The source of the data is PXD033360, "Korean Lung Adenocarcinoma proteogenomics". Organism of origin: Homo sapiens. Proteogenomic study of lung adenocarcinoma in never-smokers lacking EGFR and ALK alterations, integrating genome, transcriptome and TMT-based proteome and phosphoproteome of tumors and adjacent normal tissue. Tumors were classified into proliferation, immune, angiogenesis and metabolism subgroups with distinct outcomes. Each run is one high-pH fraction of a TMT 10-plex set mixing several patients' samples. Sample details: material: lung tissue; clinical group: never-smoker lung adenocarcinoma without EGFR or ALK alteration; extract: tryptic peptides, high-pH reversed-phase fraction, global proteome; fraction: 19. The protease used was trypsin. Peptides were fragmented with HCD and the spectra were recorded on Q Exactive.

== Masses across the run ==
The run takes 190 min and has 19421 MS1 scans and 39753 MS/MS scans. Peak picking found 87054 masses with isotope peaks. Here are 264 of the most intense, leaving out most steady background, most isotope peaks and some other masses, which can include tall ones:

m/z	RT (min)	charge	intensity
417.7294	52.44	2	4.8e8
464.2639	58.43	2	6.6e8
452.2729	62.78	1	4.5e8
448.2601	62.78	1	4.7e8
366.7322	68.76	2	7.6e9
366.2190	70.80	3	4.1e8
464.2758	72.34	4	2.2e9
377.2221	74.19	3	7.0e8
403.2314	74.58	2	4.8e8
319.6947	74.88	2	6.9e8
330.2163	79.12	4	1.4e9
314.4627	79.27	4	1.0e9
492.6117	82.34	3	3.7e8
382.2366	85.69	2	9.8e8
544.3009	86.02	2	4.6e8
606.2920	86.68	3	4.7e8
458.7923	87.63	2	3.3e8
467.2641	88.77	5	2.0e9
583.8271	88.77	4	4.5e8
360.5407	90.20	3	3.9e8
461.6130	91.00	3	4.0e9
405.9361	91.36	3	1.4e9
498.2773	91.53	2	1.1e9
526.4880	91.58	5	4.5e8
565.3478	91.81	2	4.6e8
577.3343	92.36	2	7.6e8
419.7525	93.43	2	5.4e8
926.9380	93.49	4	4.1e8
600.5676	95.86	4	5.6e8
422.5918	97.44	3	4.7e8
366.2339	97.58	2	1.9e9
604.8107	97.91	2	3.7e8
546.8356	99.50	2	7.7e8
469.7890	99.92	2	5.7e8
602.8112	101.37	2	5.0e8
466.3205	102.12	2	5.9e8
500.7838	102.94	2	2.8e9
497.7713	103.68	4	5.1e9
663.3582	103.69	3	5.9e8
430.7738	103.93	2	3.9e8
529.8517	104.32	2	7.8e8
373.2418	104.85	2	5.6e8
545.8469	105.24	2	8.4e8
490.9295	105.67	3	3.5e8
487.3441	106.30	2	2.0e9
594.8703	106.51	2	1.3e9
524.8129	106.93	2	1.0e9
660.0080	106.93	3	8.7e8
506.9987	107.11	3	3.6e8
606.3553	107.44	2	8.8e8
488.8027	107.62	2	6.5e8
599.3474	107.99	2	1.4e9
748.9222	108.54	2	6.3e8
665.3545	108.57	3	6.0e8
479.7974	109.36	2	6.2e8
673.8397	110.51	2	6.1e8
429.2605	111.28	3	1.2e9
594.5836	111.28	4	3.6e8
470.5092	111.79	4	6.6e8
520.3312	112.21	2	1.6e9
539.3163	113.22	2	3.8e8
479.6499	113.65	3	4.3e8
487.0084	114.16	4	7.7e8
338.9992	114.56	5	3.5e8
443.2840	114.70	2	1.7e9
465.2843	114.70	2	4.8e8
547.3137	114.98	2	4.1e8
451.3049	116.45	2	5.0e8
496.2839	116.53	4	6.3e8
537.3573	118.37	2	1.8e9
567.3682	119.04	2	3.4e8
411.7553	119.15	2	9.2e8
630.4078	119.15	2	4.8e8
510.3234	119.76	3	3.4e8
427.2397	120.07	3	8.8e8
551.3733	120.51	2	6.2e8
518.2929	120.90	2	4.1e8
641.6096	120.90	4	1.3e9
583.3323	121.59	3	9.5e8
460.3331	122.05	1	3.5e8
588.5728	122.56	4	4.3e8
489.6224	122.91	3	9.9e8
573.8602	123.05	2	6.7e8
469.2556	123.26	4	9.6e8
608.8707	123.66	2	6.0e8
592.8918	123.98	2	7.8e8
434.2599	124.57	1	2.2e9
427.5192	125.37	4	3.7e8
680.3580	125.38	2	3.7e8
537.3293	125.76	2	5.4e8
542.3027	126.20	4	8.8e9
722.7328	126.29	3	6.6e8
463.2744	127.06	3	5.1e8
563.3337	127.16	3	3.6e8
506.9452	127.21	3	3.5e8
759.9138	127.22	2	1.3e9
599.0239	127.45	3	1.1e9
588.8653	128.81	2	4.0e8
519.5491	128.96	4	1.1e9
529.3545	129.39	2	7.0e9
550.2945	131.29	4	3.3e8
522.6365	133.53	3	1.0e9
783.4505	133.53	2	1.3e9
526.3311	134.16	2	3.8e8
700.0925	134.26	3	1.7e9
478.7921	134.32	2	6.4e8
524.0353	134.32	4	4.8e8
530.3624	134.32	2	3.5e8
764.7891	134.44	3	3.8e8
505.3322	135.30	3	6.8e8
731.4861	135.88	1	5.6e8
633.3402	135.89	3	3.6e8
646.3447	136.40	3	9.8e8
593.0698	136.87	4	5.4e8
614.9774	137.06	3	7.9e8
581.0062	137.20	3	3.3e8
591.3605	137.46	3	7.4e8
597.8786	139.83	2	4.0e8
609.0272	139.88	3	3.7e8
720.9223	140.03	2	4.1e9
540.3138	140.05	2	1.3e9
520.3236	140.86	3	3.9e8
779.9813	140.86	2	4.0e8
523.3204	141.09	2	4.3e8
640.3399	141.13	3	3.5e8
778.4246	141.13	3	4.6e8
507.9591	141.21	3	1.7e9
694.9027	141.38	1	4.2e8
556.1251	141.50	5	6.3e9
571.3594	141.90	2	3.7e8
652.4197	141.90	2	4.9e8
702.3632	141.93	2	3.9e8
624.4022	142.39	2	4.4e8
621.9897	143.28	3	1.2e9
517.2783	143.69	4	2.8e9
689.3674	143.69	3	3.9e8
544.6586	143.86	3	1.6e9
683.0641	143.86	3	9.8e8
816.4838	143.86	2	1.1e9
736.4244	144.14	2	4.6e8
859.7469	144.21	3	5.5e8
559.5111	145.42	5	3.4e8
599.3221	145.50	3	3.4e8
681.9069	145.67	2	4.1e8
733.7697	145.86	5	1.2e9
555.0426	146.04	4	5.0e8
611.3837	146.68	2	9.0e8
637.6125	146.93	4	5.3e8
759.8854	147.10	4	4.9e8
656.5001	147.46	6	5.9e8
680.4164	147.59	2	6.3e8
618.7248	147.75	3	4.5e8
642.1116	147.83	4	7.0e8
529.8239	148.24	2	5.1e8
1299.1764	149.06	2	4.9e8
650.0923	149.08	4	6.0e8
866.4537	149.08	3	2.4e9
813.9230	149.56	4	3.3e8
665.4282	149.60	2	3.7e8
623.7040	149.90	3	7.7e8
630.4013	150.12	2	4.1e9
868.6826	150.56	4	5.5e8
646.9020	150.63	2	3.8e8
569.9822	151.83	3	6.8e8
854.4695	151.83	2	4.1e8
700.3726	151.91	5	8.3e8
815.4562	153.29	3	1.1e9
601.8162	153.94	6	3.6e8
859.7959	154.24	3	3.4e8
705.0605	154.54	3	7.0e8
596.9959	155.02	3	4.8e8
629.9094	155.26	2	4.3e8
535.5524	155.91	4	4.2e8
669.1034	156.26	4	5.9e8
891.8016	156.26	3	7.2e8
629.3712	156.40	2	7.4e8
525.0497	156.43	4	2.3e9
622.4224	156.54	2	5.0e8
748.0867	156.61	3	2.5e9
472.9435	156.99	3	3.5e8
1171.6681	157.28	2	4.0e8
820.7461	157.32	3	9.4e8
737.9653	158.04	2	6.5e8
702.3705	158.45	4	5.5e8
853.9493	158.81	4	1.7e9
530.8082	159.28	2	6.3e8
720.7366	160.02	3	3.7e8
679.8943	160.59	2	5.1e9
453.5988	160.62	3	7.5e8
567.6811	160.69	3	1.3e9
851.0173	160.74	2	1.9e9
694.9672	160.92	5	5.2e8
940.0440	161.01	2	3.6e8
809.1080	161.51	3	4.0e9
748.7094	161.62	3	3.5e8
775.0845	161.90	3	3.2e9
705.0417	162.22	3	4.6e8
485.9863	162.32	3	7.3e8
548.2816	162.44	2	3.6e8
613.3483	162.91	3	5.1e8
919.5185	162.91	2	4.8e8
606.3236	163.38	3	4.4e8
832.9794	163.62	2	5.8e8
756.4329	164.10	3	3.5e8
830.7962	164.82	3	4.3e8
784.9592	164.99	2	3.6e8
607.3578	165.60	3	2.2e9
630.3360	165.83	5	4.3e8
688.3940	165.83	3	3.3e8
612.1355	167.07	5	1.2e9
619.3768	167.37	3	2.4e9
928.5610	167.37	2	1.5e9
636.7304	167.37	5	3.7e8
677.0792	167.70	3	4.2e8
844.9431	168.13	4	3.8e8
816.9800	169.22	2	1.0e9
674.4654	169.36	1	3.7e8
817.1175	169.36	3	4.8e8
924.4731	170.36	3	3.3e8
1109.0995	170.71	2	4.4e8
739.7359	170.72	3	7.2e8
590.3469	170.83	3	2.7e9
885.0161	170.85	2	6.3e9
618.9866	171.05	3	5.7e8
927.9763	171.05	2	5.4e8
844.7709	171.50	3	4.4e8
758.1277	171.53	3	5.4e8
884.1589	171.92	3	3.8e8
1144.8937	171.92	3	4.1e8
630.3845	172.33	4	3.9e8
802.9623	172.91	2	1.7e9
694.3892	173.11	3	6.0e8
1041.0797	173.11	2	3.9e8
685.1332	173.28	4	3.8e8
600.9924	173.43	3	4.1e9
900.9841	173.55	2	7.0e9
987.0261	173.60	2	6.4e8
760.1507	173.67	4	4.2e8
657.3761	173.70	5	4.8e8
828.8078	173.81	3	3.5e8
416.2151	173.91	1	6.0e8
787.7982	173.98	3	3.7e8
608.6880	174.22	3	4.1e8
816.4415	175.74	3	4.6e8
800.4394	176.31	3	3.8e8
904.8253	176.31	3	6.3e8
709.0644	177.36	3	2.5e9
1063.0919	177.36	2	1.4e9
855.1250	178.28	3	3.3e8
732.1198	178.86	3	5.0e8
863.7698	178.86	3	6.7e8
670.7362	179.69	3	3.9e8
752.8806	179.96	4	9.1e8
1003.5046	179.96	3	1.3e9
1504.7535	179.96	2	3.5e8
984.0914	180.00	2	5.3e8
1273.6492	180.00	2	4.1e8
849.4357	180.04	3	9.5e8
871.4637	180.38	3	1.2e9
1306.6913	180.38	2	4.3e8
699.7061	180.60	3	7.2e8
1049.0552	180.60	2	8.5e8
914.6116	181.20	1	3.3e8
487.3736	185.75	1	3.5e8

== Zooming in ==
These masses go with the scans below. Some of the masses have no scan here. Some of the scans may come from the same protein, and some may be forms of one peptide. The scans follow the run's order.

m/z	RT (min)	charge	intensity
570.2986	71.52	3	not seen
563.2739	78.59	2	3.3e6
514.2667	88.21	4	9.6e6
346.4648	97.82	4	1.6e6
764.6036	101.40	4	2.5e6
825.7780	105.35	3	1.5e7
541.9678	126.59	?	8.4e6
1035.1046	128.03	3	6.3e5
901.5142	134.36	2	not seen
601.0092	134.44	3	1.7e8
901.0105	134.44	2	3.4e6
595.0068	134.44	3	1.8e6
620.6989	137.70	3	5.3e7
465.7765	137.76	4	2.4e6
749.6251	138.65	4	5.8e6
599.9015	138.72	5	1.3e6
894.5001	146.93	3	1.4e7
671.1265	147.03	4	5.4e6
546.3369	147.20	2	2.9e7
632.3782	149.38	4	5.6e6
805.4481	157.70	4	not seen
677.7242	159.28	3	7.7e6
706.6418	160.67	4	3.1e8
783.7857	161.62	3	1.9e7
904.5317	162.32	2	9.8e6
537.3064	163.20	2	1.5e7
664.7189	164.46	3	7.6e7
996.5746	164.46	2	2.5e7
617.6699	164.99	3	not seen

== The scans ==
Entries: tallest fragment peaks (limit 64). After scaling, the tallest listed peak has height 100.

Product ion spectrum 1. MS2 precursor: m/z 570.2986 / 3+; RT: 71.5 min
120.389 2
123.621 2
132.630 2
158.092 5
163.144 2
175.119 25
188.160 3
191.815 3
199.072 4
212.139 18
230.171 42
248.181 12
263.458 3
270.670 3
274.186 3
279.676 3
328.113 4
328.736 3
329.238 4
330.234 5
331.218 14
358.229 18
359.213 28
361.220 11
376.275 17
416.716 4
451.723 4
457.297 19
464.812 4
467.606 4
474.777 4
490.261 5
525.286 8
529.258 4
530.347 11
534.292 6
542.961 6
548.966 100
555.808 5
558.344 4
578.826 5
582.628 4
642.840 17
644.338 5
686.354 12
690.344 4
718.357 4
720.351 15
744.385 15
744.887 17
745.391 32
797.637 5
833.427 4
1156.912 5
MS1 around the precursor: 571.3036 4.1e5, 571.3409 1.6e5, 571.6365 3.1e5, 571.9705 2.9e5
Peak assignments: 158.092 = y1-NH3+; 175.119 = y1+; 230.171 = intact tag; 274.186 = y2+; 330.234 = a1+; 358.229 = b1+; 361.220 = y3+; 457.297 = b2+; 490.261 = y4+; 530.347 = a3+; 548.966 = prec-CH4SO+++; 558.344 = b3+; 718.357 = b10++; 720.351 = y6+
Shortlist:
1) [+229.1629]-QVTQM[+15.9949]RTEESVR [high]

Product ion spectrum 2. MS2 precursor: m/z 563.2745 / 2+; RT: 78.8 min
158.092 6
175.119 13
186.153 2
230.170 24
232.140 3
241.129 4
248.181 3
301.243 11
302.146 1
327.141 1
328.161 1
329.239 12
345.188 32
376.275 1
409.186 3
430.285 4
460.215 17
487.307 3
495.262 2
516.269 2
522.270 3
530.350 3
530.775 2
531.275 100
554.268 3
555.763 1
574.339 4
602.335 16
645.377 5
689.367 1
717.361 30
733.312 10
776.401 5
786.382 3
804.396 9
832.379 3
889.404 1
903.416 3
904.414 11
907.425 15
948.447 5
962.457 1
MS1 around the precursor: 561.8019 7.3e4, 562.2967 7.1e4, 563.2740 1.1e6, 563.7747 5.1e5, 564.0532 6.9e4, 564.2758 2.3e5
Peak assignments: 158.092 = y1-NH3+; 175.119 = y1+; 230.170 = intact tag; 301.243 = a1+; 329.239 = b1+; 345.188 = y3-CH4SO+; 409.186 = y3+; 430.285 = b2+; 460.215 = y4-CH4SO+; 487.307 = b3+; 531.275 = prec-CH4SO++; 554.268 = prec-H2O++; 574.339 = a4+; 602.335 = b4+; 689.367 = a5+; 717.361 = b5+; 733.312 = y7-CH4SO+; 776.401 = a6+; 786.382 = b6-H2O+; 804.396 = b6+
Shortlist:
1) [+229.1629]-VTGDDSM[+15.9949]R [high]

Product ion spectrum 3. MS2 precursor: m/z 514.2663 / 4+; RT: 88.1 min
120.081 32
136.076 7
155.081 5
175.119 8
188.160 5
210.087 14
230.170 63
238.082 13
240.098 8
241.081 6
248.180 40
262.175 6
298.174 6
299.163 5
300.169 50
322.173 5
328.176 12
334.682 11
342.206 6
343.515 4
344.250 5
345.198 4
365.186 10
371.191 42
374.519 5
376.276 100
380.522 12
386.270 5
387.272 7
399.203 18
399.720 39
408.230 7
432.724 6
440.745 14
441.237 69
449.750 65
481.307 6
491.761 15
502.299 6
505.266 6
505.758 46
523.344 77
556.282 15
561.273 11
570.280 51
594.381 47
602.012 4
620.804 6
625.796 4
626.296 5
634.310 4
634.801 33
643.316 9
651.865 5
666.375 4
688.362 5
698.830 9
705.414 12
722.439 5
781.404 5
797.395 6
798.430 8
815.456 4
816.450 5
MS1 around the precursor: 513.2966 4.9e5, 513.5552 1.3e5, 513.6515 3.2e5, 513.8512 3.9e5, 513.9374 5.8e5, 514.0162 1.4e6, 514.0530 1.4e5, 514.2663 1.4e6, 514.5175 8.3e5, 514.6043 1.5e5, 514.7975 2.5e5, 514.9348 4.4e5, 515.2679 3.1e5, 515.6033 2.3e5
Peak assignments: 120.081 = imm F; 230.170 = intact tag; 262.175 = y2++; 342.206 = b4++; 376.276 = y1+; 386.270 = b1+; 399.720 = b5++; 523.344 = y2+; 594.381 = y3+; 666.375 = b4-NH3+; 705.414 = y4-NH3+; 722.439 = y4+; 781.404 = b5-NH3+; 798.430 = b5+
Shortlist:
1) [+229.1629]-RPAEDM[+15.9949]EEEQAFK[+229.1629] [fairly high]

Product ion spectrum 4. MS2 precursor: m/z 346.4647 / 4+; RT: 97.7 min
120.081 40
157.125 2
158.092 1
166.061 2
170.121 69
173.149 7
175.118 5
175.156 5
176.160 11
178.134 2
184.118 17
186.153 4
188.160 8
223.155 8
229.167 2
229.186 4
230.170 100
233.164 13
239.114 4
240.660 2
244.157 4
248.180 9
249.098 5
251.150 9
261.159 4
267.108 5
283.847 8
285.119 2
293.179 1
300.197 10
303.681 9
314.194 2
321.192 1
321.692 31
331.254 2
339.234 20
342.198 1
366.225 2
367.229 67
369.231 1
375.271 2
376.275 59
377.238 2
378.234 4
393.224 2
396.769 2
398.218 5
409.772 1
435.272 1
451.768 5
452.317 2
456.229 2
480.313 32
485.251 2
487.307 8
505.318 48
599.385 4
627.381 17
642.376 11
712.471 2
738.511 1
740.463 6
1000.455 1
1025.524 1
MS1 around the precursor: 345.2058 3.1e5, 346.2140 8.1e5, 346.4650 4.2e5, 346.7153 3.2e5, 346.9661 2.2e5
Peak assignments: 120.081 = imm F; 184.118 = b1++; 223.155 = internal LH-CO; 230.170 = intact tag; 233.164 = internal LF-CO; 239.114 = internal HE-CO; 240.660 = b2++; 244.157 = y2-H2O++; 249.098 = internal HE-H2O; 251.150 = internal LH; 261.159 = internal LF; 267.108 = internal HE; 293.179 = b5+++; 314.194 = b3++; 321.692 = y3++; 339.234 = a1+; 367.229 = b1+; 369.231 = y4-H2O++; 376.275 = y1+; 378.234 = y4++; 398.218 = internal FLH; 451.768 = y5++; 452.317 = a2+; 480.313 = b2+; 487.307 = y2-H2O+; 505.318 = y2+; 599.385 = a3+; 627.381 = b3+; 642.376 = y3+; 712.471 = a4+; 740.463 = b4+
Shortlist:
1) [+229.1629]-HLFLHEK[+229.1629] as its M+1 isotope [high]

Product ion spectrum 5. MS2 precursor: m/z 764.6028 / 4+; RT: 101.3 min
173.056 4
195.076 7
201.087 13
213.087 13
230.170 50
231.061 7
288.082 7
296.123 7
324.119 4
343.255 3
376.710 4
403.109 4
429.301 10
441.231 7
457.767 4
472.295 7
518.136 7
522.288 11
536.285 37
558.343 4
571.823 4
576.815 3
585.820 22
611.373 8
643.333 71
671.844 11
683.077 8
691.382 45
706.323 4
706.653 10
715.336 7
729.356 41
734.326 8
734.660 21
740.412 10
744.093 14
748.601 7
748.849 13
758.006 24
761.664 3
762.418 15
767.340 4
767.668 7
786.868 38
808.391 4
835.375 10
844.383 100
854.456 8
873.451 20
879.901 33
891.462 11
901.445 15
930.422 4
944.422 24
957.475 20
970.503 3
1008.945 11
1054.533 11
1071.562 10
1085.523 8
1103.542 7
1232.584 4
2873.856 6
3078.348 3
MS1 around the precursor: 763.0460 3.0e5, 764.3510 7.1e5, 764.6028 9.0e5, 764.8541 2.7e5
Peak assignments: 173.056 = internal DG; 201.087 = internal AE; 230.170 = intact tag; 231.061 = internal DD; 288.082 = internal DGD; 343.255 = b1+; 403.109 = internal DGDD; 429.301 = internal AK[+229.1629]; 472.295 = b2+; 536.285 = b7++; 558.343 = internal EAK[+229.1629]; 576.815 = b8-H2O++; 585.820 = b8++; 611.373 = b3-NH3+; 643.333 = b9++; 671.844 = b10++; 691.382 = y4+; 729.356 = b11++; 740.412 = b4-NH3+; 762.418 = y5+; 786.868 = b12++; 835.375 = b13-H2O++; 844.383 = b13++; 854.456 = b5-NH3+; 873.451 = y6-H2O+; 879.901 = b14++; 891.462 = y6+; 944.422 = b15++; 1008.945 = b16++; 1054.533 = b7-NH3+; 1071.562 = b7+; 1103.542 = y8-CH4SO+; 1232.584 = y9-CH4SO+
Shortlist:
1) [+229.1629]-LERENAEVDGDDDAEEM[+15.9949]EAK[+229.1629]AED as its M+1 isotope [high]

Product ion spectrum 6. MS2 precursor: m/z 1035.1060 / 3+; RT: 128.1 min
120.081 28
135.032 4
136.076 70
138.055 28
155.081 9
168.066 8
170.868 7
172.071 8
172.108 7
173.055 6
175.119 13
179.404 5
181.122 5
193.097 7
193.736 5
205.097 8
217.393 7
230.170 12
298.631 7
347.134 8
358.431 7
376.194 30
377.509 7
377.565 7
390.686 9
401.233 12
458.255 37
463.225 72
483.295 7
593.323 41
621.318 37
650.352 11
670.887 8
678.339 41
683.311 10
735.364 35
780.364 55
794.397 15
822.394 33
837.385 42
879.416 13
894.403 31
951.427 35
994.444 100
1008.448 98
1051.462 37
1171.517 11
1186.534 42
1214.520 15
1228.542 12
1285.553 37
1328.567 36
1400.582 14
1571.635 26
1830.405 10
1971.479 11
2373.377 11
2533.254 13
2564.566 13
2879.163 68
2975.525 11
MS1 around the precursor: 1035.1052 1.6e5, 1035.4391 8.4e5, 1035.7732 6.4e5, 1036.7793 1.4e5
Peak assignments: 120.081 = imm F; 136.076 = imm Y; 155.081 = internal GP; 172.071 = internal NG; 173.055 = internal GD; 175.119 = y1+; 205.097 = internal GF; 230.170 = intact tag; 376.194 = y4+; 390.686 = y8++; 401.233 = b3+; 458.255 = b4+; 463.225 = y5+; 593.323 = a5+; 621.318 = b5+; 678.339 = b6+; 683.311 = y7+; 735.364 = b7+; 780.364 = y8+; 794.397 = a8+; 822.394 = b8+; 837.385 = y9+; 879.416 = b9+; 894.403 = y10+; 951.427 = y11+; 994.444 = b10+; 1008.448 = y12+; 1051.462 = b11+; 1171.517 = y13+; 1186.534 = a12+; 1214.520 = b12+; 1228.542 = y14+; 1285.553 = y15+; 1328.567 = b13+; 1400.582 = y16+; 1571.635 = y18+
Shortlist:
1) [+229.1629]-GGGGYGGSGDGYNGFGNDGGYGGGGPGYSGGSR [high]

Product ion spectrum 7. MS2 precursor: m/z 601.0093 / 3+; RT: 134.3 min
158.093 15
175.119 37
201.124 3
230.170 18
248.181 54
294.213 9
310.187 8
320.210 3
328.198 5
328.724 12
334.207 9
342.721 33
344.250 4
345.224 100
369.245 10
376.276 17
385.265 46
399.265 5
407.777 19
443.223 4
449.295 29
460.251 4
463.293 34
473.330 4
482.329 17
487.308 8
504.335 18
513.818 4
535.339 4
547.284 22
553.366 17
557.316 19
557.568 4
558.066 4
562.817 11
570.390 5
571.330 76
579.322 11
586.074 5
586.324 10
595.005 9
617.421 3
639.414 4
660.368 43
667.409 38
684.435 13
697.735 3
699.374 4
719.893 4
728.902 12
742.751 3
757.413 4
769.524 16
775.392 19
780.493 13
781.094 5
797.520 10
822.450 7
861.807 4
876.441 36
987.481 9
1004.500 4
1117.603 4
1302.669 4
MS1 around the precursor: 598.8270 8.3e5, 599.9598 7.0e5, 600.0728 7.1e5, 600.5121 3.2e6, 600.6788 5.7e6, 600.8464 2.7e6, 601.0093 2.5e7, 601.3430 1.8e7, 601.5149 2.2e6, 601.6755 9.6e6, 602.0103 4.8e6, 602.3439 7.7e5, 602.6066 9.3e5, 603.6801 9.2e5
Peak assignments: 158.093 = y1-NH3+; 175.119 = y1+; 201.124 = internal LS; 230.170 = intact tag; 328.198 = y3-NH3+; 334.207 = b4-NH3++; 342.721 = b4++; 345.224 = y3+; 399.265 = b5++; 443.223 = y4-NH3+; 460.251 = y4+; 463.293 = b6++; 482.329 = b2-NH3+; 513.818 = b7++; 547.284 = y5+; 553.366 = b3-NH3+; 562.817 = b8-NH3++; 570.390 = b3+; 571.330 = b8++; 595.005 = prec-H2O+++; 660.368 = y6+; 667.409 = b4-NH3+; 684.435 = b4+; 699.374 = y13-H2O++; 719.893 = b11-H2O++; 728.902 = b11++; 757.413 = b12++; 769.524 = a5+; 775.392 = y7+; 780.493 = b5-NH3+; 797.520 = b5+; 876.441 = y8+; 987.481 = y9-NH3+; 1004.500 = y9+; 1302.669 = y12+
Shortlist:
1) [+229.1629]-RIANLQTDLSDGLR [high]

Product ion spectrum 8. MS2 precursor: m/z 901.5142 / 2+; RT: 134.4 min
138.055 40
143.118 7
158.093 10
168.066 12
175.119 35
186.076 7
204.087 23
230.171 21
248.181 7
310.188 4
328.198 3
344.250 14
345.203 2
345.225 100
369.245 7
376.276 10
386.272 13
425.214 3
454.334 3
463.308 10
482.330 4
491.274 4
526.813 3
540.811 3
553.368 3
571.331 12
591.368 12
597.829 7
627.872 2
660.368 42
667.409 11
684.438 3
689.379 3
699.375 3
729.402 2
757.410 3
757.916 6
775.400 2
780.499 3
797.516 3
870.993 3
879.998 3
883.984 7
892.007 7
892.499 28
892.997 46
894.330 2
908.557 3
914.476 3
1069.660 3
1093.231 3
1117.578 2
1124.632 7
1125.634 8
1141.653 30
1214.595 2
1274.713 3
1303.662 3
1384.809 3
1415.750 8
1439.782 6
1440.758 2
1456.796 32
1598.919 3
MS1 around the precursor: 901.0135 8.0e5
Peak assignments: 158.093 = y1-NH3+; 175.119 = y1+; 230.171 = intact tag; 328.198 = y3-NH3+; 345.225 = y3+; 386.272 = b1+; 482.330 = b2-NH3+; 553.368 = b3-NH3+; 571.331 = b8++; 627.872 = b9++; 660.368 = y6+; 667.409 = b4-NH3+; 684.438 = b4+; 699.375 = y13-H2O++; 757.410 = b12++; 757.916 = b12++ 13C; 775.400 = y7+; 780.499 = b5-NH3+; 797.516 = b5+; 892.007 = prec-H2O++; 892.499 = prec-NH3++; 892.997 = prec-NH3++ 13C; 908.557 = b6-NH3+; 1117.578 = y10+; 1124.632 = b8-NH3+; 1125.634 = b8-NH3+ 13C; 1141.653 = b8+; 1214.595 = y11-NH3+; 1415.750 = y13+; 1439.782 = b11-NH3+; 1456.796 = b11+
Shortlist:
1) [+229.1629]-RIANLQTDLSDGLR as its M+1 isotope [high]

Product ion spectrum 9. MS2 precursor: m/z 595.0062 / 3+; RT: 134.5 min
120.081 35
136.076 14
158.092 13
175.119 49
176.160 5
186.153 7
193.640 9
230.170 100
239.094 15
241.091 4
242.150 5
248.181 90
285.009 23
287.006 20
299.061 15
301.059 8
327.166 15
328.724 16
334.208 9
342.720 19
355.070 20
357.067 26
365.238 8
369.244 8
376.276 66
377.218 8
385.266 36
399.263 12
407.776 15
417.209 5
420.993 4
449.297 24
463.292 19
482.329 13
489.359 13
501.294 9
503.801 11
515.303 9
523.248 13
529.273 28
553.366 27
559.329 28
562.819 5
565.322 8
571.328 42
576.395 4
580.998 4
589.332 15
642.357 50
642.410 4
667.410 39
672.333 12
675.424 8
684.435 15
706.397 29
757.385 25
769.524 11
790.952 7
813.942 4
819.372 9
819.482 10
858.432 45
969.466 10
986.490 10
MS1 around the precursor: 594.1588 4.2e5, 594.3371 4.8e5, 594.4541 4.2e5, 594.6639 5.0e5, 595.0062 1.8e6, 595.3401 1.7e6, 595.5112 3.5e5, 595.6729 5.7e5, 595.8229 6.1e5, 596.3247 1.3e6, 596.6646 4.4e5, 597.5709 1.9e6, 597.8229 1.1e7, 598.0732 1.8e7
Relative to scan 7, this peptide measures about 18.01 Da lighter. Shared peaks include that scan's b4+, b4++, b5++, b6++, b8++ and y1+. Moved by the same mass: that scan's y5+ to 529.273, y6+ to 642.357, y7+ to 757.385, y8+ to 858.432, y9+ to 986.490.
Peak assignments: 158.092 = y1-NH3+; 175.119 = y1+; 193.640 = b1++; 230.170 = intact tag; 334.208 = b4-NH3++; 342.720 = b4++; 399.263 = b5++; 463.292 = b6++; 482.329 = b2-NH3+; 529.273 = y5+; 553.366 = b3-NH3+; 562.819 = b8-NH3++; 571.328 = b8++; 589.332 = prec-NH3+++; 642.357 = y6+; 667.410 = b4-NH3+; 684.435 = b4+; 757.385 = y7+; 858.432 = y8+; 969.466 = y9-NH3+; 986.490 = y9+
Shortlist:
1) [+229.1629]-RIANLQTDLSD[-18.0106]GLR [low]
2) [+229.1629]-RIANLQTDLS[-18.0106]DGLR [very low]
These differ only in where the modification sits.

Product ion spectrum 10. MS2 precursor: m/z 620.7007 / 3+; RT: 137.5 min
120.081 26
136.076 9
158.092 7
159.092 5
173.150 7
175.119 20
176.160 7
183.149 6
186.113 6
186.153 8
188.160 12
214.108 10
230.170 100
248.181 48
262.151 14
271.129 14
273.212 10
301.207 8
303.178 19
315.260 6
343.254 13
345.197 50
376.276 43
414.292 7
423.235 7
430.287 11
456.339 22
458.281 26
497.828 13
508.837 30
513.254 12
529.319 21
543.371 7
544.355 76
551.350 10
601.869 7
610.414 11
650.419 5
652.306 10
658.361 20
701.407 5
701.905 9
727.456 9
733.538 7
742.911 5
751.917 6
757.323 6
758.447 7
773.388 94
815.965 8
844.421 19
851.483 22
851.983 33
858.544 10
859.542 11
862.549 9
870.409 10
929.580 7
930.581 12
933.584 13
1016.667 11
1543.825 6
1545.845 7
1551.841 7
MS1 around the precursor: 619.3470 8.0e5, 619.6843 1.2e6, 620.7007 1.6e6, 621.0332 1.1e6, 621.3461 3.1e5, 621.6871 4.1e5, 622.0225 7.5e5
Peak assignments: 159.092 = imm W; 230.170 = intact tag; 345.197 = b1+; 376.276 = y1+; 430.287 = a2+; 458.281 = b2+; 508.837 = y4++; 529.319 = b3+; 544.355 = y5++; 601.869 = y6++; 658.361 = b4+; 701.905 = y8++; 733.538 = y2+; 742.911 = b9++; 758.447 = y9++; 773.388 = b5+; 844.421 = b6+; 1016.667 = y4+
Shortlist:
1) [+229.1629]-DLAEDAPWK[+229.1629]K[+229.1629] [high]

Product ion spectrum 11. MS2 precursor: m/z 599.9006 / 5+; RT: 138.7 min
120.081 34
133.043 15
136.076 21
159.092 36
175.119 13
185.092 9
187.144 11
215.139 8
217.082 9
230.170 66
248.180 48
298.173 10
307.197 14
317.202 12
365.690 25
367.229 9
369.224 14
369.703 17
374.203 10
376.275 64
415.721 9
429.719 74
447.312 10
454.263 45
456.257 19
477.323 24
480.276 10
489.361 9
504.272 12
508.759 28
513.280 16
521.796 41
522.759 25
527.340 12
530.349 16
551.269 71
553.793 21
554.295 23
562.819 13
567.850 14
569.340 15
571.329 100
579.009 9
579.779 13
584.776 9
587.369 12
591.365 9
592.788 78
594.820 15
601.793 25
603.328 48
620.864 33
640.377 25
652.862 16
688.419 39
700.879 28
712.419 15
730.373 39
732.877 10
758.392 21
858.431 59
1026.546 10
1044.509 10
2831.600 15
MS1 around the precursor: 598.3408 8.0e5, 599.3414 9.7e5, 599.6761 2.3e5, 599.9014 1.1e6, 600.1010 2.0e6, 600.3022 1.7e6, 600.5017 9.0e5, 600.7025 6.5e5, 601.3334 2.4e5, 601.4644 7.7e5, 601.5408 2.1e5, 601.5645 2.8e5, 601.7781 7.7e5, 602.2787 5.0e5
Peak assignments: 120.081 = imm F; 133.043 = imm C(cam); 159.092 = imm W; 187.144 = internal TL-CO; 215.139 = internal TL; 217.082 = internal TD; 230.170 = intact tag; 317.202 = b1+; 365.690 = b4++; 376.275 = y1+; 429.719 = b5++; 454.263 = b2+; 477.323 = y2+; 480.276 = y6++; 521.796 = y7-CH4SO++; 522.759 = b6++; 551.269 = b7++; 553.793 = y7++; 554.295 = y7++ 13C; 571.329 = y8-CH4SO++; 591.365 = y3+; 592.788 = b8-H2O++; 594.820 = y8-NH3++; 601.793 = b8++; 603.328 = y8++; 620.864 = y9-CH4SO++; 652.862 = y9++; 688.419 = y4+; 700.879 = y10-CH4SO++; 730.373 = b4+; 732.877 = y10++; 858.431 = b5+; 1044.509 = b6+
Shortlist:
1) [+229.1629]-SHFEQWGTLTDC[+57.0215]VVM[+15.9949]RDPNTK[+229.1629] [high]

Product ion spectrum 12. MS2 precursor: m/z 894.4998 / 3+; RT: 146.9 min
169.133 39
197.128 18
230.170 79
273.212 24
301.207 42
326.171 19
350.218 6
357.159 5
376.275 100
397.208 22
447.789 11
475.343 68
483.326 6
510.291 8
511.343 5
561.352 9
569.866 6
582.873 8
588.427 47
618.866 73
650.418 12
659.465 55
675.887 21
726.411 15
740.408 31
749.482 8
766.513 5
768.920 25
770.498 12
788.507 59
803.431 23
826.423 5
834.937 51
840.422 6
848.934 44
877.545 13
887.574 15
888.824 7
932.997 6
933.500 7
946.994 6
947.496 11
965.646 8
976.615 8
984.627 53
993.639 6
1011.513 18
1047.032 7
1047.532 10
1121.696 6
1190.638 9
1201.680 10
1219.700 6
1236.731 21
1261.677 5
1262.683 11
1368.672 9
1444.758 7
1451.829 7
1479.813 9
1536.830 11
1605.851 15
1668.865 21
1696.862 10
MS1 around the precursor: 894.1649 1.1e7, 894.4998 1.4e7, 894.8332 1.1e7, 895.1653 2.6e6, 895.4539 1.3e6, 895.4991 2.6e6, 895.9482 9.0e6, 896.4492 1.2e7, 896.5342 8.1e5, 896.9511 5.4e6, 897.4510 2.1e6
Peak assignments: 169.133 = internal PV-CO; 197.128 = internal PV; 230.170 = intact tag; 273.212 = a1+; 301.207 = b1+; 326.171 = internal PVE; 357.159 = internal C[+57.0215]PV; 376.275 = y1+; 397.208 = internal PVEA; 447.789 = b6++; 475.343 = y2+; 510.291 = internal PVEAL; 511.343 = b3+; 561.352 = b8++; 588.427 = y3+; 618.866 = b9++; 650.418 = b4-NH3+; 659.465 = y4+; 675.887 = b10++; 740.408 = b11++; 749.482 = b5-NH3+; 766.513 = b5+; 768.920 = b12++; 770.498 = y5-H2O+; 788.507 = y5+; 840.422 = b13-NH3++; 848.934 = b13++; 877.545 = b6-NH3+; 887.574 = y6+; 946.994 = b15++; 947.496 = b15++ 13C; 965.646 = a7+; 976.615 = b7-NH3+; 984.627 = y7+; 993.639 = b7+; 1011.513 = b16++; 1047.032 = b17++; 1047.532 = b17++ 13C; 1121.696 = b8+; 1190.638 = y19++; 1201.680 = y9+; 1219.700 = b9-NH3+; 1236.731 = b9+; 1444.758 = y11+; 1479.813 = b11+; 1536.830 = b12+; 1668.865 = a13+; 1696.862 = b13+
Shortlist:
1) [+229.1629]-APLRVQVQDNEGC[+57.0215]PVEALVK[+229.1629] as its M+1 isotope [high]

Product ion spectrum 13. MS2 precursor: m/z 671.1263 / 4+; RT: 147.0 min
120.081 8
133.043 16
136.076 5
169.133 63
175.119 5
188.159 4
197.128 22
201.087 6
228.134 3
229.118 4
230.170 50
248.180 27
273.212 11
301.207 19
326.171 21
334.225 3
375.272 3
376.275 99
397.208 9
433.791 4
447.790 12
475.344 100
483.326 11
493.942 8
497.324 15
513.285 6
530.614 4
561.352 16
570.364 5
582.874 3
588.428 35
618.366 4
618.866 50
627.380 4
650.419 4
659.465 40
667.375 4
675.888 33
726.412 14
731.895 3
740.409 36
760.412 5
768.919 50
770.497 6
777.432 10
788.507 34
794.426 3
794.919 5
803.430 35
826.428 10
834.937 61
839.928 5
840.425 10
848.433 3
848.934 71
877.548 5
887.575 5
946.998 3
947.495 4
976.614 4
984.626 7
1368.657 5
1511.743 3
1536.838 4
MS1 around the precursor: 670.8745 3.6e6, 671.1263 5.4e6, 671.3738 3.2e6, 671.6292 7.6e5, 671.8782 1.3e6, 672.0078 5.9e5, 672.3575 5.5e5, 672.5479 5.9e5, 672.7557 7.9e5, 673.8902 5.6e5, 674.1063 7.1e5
Peak assignments: 133.043 = imm C(cam); 169.133 = internal PV-CO; 197.128 = internal PV; 201.087 = internal EA; 228.134 = internal VQ; 229.118 = internal VE; 230.170 = intact tag; 273.212 = a1+; 301.207 = b1+; 326.171 = internal PVE; 334.225 = b4++; 376.275 = y1+; 397.208 = internal PVEA; 447.790 = b6++; 475.344 = y2+; 497.324 = b7++; 561.352 = b8++; 588.428 = y3+; 618.866 = b9++; 650.419 = b4-NH3+; 659.465 = y4+; 667.375 = b10-NH3++; 675.888 = b10++; 731.895 = b11-NH3++; 740.409 = b11++; 760.412 = b12-NH3++; 768.919 = b12++; 770.497 = y5-H2O+; 788.507 = y5+; 839.928 = b13-H2O++; 840.425 = b13-NH3++; 848.934 = b13++; 877.548 = b6-NH3+; 887.575 = y6+; 946.998 = b15++; 947.495 = b15++ 13C; 976.614 = b7-NH3+; 984.626 = y7+; 1536.838 = b12+
Shortlist:
1) [+229.1629]-APLRVQVQDNEGC[+57.0215]PVEALVK[+229.1629] as its M+1 isotope [high]

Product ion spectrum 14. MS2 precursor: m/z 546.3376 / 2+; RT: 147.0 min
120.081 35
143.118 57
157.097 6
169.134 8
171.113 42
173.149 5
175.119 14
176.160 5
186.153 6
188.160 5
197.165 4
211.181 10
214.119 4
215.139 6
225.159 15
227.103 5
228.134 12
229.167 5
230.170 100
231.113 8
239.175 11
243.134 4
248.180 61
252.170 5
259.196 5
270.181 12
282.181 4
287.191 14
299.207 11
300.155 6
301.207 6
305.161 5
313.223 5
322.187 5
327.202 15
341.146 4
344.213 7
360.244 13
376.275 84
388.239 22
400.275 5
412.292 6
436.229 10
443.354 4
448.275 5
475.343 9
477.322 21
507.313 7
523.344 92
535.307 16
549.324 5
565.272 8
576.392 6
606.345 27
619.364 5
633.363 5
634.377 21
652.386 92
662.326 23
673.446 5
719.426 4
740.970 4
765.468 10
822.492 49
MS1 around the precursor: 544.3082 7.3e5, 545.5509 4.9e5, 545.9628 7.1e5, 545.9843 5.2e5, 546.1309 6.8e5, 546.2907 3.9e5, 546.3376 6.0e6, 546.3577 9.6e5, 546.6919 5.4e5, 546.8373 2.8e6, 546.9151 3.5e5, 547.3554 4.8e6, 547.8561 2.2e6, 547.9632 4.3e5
Peak assignments: 120.081 = imm F; 143.118 = a2+; 157.097 = internal VG; 171.113 = b2+; 215.139 = internal IE-CO; 230.170 = intact tag; 243.134 = internal IE; 252.170 = b3-H2O+; 270.181 = b3+; 299.207 = a4+; 300.155 = internal GIE; 327.202 = b4+; 376.275 = y1+; 523.344 = y2+; 634.377 = y3-H2O+; 652.386 = y3+; 765.468 = y4+; 822.492 = y5+
Shortlist:
1) GLVGIEFK[+229.1629] [high]

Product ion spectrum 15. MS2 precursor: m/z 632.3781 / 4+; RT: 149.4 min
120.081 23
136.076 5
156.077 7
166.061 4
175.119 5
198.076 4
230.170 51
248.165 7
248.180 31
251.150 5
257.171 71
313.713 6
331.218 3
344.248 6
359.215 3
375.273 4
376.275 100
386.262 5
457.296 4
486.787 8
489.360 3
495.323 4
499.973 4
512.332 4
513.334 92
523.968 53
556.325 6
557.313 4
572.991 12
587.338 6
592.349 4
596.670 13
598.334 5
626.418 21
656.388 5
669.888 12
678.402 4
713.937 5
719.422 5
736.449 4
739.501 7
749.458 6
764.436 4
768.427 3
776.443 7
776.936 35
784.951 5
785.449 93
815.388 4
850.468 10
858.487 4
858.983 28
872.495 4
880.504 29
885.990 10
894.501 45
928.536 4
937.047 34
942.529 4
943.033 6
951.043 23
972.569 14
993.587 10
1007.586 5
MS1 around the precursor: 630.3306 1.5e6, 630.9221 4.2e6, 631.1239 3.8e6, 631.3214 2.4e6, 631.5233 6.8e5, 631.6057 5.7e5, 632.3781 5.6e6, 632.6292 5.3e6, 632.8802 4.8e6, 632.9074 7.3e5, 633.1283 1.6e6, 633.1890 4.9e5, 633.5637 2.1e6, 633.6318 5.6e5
Peak assignments: 120.081 = imm F; 230.170 = intact tag; 251.150 = internal IH; 257.171 = y2++; 313.713 = y3++; 376.275 = y1+; 486.787 = b7++; 495.323 = y2-H2O+; 513.334 = y2+; 523.968 = b12+++; 556.325 = b8-NH3++; 572.991 = b13+++; 596.670 = b14+++; 626.418 = y3+; 656.388 = b4-NH3+; 669.888 = b10-NH3++; 678.402 = b10++; 719.422 = b11-NH3++; 739.501 = y4+; 776.443 = b12-H2O++; 776.936 = b12-NH3++; 785.449 = b12++; 850.468 = b13-NH3++; 858.983 = b13++; 885.990 = b14-NH3++; 894.501 = b14++; 942.529 = b15-NH3++; 943.033 = b15-NH3++ 13C; 951.043 = b15++; 972.569 = b7+; 1007.586 = b16++
Shortlist:
1) [+229.1629]-RVTSIADRLNVDFALIHK[+229.1629] [fairly high]

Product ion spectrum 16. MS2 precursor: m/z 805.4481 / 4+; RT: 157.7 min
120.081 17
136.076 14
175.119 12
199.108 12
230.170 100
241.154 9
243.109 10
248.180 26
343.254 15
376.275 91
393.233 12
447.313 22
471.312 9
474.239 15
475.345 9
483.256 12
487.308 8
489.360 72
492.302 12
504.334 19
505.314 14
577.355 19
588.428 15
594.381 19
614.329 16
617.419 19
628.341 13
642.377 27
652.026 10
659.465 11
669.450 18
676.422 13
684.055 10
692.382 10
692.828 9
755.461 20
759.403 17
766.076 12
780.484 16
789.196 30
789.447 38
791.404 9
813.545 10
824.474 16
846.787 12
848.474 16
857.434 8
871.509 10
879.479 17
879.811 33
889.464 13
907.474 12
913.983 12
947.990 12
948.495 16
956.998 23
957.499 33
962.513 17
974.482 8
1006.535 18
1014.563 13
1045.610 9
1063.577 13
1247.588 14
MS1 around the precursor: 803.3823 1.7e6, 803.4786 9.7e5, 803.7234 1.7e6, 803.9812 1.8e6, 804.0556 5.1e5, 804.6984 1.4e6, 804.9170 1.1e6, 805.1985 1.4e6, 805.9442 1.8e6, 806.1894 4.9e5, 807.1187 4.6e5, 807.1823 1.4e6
Peak assignments: 136.076 = imm Y; 230.170 = intact tag; 376.275 = y1+; 393.233 = b1+; 489.360 = y2+; 492.302 = b2+; 588.428 = y3+; 659.465 = y4+; 813.545 = y6-CH4SO+; 947.990 = b15-H2O++; 948.495 = b15-H2O++ 13C; 956.998 = b15++; 957.499 = b15++ 13C; 1006.535 = b16++
Shortlist:
1) [+229.1629]-YVMTTTTLERTEGLSVLSQAM[+15.9949]AVIK[+229.1629] as its M+2 isotope [fairly high]

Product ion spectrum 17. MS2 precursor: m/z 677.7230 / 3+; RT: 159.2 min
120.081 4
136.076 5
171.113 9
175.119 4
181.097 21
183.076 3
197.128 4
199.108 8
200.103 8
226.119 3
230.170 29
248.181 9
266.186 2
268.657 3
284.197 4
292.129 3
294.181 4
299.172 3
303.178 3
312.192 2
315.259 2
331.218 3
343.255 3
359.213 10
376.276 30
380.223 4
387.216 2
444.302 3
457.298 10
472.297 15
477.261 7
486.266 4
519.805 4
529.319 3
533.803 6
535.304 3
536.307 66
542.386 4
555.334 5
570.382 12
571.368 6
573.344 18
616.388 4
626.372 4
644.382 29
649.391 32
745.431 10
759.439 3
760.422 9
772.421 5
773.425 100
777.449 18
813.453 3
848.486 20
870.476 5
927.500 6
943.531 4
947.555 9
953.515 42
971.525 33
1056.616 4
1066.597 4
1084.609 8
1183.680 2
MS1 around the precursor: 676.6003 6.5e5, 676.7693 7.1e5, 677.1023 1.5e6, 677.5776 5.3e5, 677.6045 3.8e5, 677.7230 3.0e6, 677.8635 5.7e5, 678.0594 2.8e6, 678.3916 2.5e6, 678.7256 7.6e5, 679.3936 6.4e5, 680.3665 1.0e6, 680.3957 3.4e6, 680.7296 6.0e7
Peak assignments: 171.113 = internal VA; 181.097 = internal PT-H2O; 199.108 = internal PT; 200.103 = internal AQ; 230.170 = intact tag; 268.657 = y2++; 284.197 = internal IVA; 294.181 = internal PTI-H2O; 299.172 = internal VAQ; 312.192 = internal PTI; 331.218 = a1+; 359.213 = b1+; 376.276 = y1+; 444.302 = a2+; 472.297 = b2+; 536.307 = y2+; 555.334 = b3-H2O+; 573.344 = b3+; 616.388 = a4+; 626.372 = b4-H2O+; 644.382 = b4+; 649.391 = y3+; 745.431 = a5+; 759.439 = y4-H2O+; 760.422 = y4-NH3+; 773.425 = b5+; 777.449 = y4+; 848.486 = y5+; 870.476 = b6+; 943.531 = a7+; 947.555 = y6+; 953.515 = b7-H2O+; 971.525 = b7+; 1056.616 = a8+; 1066.597 = b8-H2O+; 1084.609 = b8+; 1183.680 = b9+
Shortlist:
1) [+229.1629]-ELTAEPTIVAQLC[+57.0215]K[+229.1629] [high]

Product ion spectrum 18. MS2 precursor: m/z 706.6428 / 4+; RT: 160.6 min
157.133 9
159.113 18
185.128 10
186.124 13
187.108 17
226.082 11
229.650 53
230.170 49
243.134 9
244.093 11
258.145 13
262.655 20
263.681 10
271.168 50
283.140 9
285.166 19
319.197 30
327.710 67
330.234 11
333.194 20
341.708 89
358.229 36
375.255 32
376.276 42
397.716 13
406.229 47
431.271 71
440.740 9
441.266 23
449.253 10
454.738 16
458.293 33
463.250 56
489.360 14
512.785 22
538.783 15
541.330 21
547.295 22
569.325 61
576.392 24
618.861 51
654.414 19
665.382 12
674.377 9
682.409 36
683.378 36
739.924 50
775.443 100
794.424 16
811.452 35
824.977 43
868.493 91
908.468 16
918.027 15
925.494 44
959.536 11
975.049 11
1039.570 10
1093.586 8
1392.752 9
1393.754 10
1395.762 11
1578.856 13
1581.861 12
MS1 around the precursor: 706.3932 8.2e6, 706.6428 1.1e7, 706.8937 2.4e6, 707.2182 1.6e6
Peak assignments: 230.170 = intact tag; 258.145 = internal SVA; 330.234 = a1+; 358.229 = b1+; 376.276 = y1+; 431.271 = y5++; 441.266 = b2-CH4SO+; 489.360 = y2+; 569.325 = b3-CH4SO+; 576.392 = y3+; 618.861 = y8++; 674.377 = y9-H2O++; 682.409 = b4-CH4SO+; 683.378 = y9++; 739.924 = y10++; 775.443 = y11++; 811.452 = b5-CH4SO+; 824.977 = y12++; 868.493 = y13++; 918.027 = y14++; 925.494 = b6-CH4SO+; 959.536 = y6-NH3+; 975.049 = y15++; 1039.570 = y16++
Shortlist:
1) [+229.1629]-QM[+15.9949]QLENVSVALEFLDRESIK[+229.1629] [fairly high]

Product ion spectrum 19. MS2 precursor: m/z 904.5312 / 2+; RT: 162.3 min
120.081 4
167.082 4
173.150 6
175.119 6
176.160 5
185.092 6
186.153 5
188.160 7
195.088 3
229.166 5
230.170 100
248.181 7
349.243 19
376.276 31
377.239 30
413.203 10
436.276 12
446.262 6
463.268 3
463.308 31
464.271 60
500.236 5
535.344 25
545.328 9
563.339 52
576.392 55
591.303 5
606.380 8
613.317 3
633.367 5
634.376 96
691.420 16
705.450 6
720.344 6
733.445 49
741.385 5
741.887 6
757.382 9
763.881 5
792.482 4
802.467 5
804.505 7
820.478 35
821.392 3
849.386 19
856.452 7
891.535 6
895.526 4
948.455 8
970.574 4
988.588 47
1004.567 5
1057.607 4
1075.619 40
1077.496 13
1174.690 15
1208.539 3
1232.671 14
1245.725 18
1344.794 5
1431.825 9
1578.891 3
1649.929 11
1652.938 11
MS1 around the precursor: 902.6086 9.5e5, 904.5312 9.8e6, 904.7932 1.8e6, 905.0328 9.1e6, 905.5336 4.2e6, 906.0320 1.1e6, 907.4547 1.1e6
Peak assignments: 120.081 = imm F; 167.082 = internal SP-H2O; 185.092 = internal SP; 230.170 = intact tag; 349.243 = a1+; 376.276 = y1+; 377.239 = b1+; 413.203 = internal PSLD; 436.276 = a2+; 446.262 = b2-H2O+; 463.308 = y2+; 464.271 = b2+; 535.344 = a3+; 545.328 = b3-H2O+; 563.339 = b3+; 576.392 = y3+; 606.380 = a4+; 613.317 = internal PSLDLS; 634.376 = b4+; 691.420 = y4+; 705.450 = a5+; 733.445 = b5+; 792.482 = a6+; 802.467 = b6-H2O+; 804.505 = y5+; 820.478 = b6+; 891.535 = y6+; 895.526 = prec-H2O++; 970.574 = y7-H2O+; 988.588 = y7+; 1004.567 = b8+; 1057.607 = y8-H2O+; 1075.619 = y8+; 1174.690 = y9+; 1232.671 = b10+; 1245.725 = y10+; 1344.794 = y11+; 1431.825 = y12+
Shortlist:
1) [+229.1629]-FSVAVSPSLDLSK[+229.1629] [high]

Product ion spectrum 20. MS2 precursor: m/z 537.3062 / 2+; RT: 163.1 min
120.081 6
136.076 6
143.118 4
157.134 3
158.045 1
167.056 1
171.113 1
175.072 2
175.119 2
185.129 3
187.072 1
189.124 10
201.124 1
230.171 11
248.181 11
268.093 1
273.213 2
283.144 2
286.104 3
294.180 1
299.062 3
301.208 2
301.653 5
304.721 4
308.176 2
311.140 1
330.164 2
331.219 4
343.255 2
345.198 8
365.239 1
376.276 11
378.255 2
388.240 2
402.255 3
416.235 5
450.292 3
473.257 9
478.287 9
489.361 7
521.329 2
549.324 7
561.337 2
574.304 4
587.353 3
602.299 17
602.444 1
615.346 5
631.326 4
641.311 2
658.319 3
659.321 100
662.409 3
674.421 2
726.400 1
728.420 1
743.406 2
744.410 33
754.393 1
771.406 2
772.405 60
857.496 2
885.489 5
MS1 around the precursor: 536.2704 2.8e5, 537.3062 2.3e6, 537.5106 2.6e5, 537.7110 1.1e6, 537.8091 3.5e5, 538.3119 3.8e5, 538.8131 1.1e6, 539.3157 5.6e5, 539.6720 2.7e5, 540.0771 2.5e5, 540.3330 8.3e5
Peak assignments: 157.134 = internal LA-CO; 171.113 = y2-H2O+; 185.129 = internal LA; 187.072 = internal GE; 189.124 = y2+; 230.171 = intact tag; 345.198 = b1+; 388.240 = a2+; 416.235 = b2+; 473.257 = b3+; 574.304 = a4+; 602.299 = b4+; 631.326 = a5+; 641.311 = b5-H2O+; 659.321 = b5+; 744.410 = a6+; 754.393 = b6-H2O+; 772.405 = b6+; 857.496 = a7+; 885.489 = b7+
Shortlist:
1) [+229.1629]-DAGEGLLAV [high]

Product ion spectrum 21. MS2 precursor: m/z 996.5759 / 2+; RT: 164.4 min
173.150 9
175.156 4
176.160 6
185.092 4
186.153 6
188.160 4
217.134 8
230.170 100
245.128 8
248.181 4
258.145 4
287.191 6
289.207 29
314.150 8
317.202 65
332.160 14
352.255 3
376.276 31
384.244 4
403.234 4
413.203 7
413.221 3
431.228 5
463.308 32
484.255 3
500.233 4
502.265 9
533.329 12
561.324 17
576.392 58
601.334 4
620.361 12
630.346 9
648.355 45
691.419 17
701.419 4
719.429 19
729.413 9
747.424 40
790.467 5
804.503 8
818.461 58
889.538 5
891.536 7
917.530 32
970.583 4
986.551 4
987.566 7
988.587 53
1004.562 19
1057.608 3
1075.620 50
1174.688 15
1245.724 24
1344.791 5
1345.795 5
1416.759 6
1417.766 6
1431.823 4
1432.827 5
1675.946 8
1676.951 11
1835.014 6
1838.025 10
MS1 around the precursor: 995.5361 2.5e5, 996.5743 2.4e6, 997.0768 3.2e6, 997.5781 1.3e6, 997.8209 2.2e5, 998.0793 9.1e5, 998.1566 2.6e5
Compared with scan 19, this peptide measures about 184.09 Da heavier. The peaks in common include that scan's y5+, y6+, y7+, y8+, y9+, y10+, y11+ and y12+. Moved by the same mass: that scan's b1+ to 561.324 (b3+ here), b2+ to 648.355 (b4+ here), b3+ to 747.424 (b5+ here), b4+ to 818.461 (b6+ here), b5+ to 917.530 (b7+ here).
Peak assignments: 185.092 = internal SP; 217.134 = internal PF-CO; 230.170 = intact tag; 245.128 = internal PF; 258.145 = internal SVA; 289.207 = a1+; 314.150 = internal PFS-H2O; 317.202 = b1+; 332.160 = internal PFS; 376.276 = y1+; 413.203 = internal PSLD; 431.228 = internal PFSV; 463.308 = y2+; 502.265 = internal PFSVA; 533.329 = a3+; 561.324 = b3+; 576.392 = y3+; 601.334 = internal PFSVAV; 620.361 = a4+; 630.346 = b4-H2O+; 648.355 = b4+; 691.419 = y4+; 719.429 = a5+; 729.413 = b5-H2O+; 747.424 = b5+; 790.467 = a6+; 804.503 = y5+; 818.461 = b6+; 889.538 = a7+; 891.536 = y6+; 917.530 = b7+; 970.583 = y7-H2O+; 986.551 = b8-H2O+; 987.566 = prec-H2O++; 988.587 = y7+; 1004.562 = b8+; 1057.608 = y8-H2O+; 1075.620 = y8+; 1174.688 = y9+; 1245.724 = y10+; 1344.791 = y11+; 1345.795 = y11+ 13C; 1416.759 = b12+; 1417.766 = b12+ 13C; 1431.823 = y12+; 1432.827 = y12+ 13C; 1675.946 = y14+; 1676.951 = y14+ 13C
Shortlist:
1) [+229.1629]-SPFSVAVSPSLDLSK[+229.1629] [high]

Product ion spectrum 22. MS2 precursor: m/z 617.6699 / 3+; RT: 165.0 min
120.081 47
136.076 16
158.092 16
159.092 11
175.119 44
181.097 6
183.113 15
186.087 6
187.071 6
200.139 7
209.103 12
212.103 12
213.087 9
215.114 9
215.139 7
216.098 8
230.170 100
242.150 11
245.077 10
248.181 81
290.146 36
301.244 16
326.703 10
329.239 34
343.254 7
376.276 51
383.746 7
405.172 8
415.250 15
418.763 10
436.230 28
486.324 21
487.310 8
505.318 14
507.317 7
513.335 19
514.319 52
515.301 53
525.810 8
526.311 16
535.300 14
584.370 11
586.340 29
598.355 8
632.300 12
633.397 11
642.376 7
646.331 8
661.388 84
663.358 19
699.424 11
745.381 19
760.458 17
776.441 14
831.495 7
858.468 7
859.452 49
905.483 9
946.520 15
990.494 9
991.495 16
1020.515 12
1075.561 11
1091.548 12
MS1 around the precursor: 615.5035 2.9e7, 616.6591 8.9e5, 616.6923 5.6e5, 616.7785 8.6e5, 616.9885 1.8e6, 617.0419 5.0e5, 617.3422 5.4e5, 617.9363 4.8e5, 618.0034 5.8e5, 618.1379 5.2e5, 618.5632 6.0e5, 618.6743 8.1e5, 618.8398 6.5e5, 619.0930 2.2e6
Peak assignments: 120.081 = imm F; 158.092 = y1-NH3+; 175.119 = y1+; 215.114 = y2-NH3+; 230.170 = intact tag; 415.250 = b3+; 436.230 = y4+; 486.324 = a4+; 514.319 = b4+; 535.300 = y5+; 633.397 = a5+; 646.331 = y6-NH3+; 661.388 = b5+; 663.358 = y6+; 760.458 = b6+; 776.441 = y7+; 831.495 = b7+; 905.483 = y8+; 946.520 = b8+; 1020.515 = y9+; 1075.561 = b9+; 1091.548 = y10+
Shortlist:
1) [+229.1629]-AGGVFVADEIQVGFGR [high]

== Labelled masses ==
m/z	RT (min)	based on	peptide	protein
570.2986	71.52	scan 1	[+229.1629]-QVTQM[+15.9949]RTEESVR	DSP
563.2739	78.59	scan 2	[+229.1629]-VTGDDSM[+15.9949]R	FLNA
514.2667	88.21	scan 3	[+229.1629]-RPAEDM[+15.9949]EEEQAFK[+229.1629]	HNRNPK
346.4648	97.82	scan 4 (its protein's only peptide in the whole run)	[+229.1629]-HLFLHEK[+229.1629] as its M+1 isotope	MCF2L (rests on one peptide)
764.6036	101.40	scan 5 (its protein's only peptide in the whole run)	[+229.1629]-LERENAEVDGDDDAEEM[+15.9949]EAK[+229.1629]AED as its M+1 isotope	EIF2S1 (rests on one peptide)
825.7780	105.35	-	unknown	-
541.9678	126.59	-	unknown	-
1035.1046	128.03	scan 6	[+229.1629]-GGGGYGGSGDGYNGFGNDGGYGGGGPGYSGGSR	HNRNPA1
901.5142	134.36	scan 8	[+229.1629]-RIANLQTDLSDGLR as its M+1 isotope	FLNA
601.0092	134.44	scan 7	[+229.1629]-RIANLQTDLSDGLR	FLNA
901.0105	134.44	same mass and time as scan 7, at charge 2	[+229.1629]-RIANLQTDLSDGLR	FLNA
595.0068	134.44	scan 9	[+229.1629]-RIANLQTDLSD[-18.0106]GLR (site uncertain)	FLNA
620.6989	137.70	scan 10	[+229.1629]-DLAEDAPWK[+229.1629]K[+229.1629]	FLNA (or a close relative)
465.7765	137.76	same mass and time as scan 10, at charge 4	[+229.1629]-DLAEDAPWK[+229.1629]K[+229.1629]	FLNA (or a close relative)
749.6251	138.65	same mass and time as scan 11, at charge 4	[+229.1629]-SHFEQWGTLTDC[+57.0215]VVM[+15.9949]RDPNTK[+229.1629]	HNRNPA1 (or a close relative)
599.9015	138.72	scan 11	[+229.1629]-SHFEQWGTLTDC[+57.0215]VVM[+15.9949]RDPNTK[+229.1629]	HNRNPA1 (or a close relative)
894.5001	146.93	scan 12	[+229.1629]-APLRVQVQDNEGC[+57.0215]PVEALVK[+229.1629] as its M+1 isotope	FLNA
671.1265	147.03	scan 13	[+229.1629]-APLRVQVQDNEGC[+57.0215]PVEALVK[+229.1629] as its M+1 isotope	FLNA
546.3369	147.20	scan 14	GLVGIEFK[+229.1629]	DSP
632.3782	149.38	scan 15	[+229.1629]-RVTSIADRLNVDFALIHK[+229.1629]	PRPS1
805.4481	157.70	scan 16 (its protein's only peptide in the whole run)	[+229.1629]-YVMTTTTLERTEGLSVLSQAM[+15.9949]AVIK[+229.1629] as its M+2 isotope	EIF2S1 (rests on one peptide)
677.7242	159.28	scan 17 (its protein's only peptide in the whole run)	[+229.1629]-ELTAEPTIVAQLC[+57.0215]K[+229.1629]	THTPA (rests on one peptide)
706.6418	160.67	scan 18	[+229.1629]-QM[+15.9949]QLENVSVALEFLDRESIK[+229.1629]	FLNA (or a close relative)
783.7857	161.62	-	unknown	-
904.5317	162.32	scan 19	[+229.1629]-FSVAVSPSLDLSK[+229.1629]	FLNA
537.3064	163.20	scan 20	[+229.1629]-DAGEGLLAV	FLNA (or a close relative)
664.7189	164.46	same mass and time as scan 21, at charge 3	[+229.1629]-SPFSVAVSPSLDLSK[+229.1629]	FLNA
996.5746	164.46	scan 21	[+229.1629]-SPFSVAVSPSLDLSK[+229.1629]	FLNA
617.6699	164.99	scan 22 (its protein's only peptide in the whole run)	[+229.1629]-AGGVFVADEIQVGFGR	PHYKPL (rests on one peptide)

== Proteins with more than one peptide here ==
- Scans 1 and 14: 2 peptides of Desmoplakin (DSP, P15924). These scans cover residues 1453-1464 and 2319-2326 of its 2871 residues.
- Scans 2, 7, 8, 9, 10, 12, 13, 18, 19, 20 and 21: 8 peptides of Filamin-A (FLNA, P21333). These scans cover residues 34-43, 63-76, 101-120, 705-724, 959-973, 1574-1582 and 1952-1959 of its 2647 residues. 3 of the peptides could also come from a close relative.
- Scans 5 and 16: 2 peptides of Eukaryotic translation initiation factor 2 subunit 1 (EIF2S1, P05198). These scans cover residues 235-259 and 293-315 of its 315 residues.
- Scans 6 and 11: 2 peptides of Heterogeneous nuclear ribonucleoprotein A1 (HNRNPA1, P09651). These scans cover residues 32-52 and 233-265 of its 372 residues. 1 of the peptides could also come from a close relative.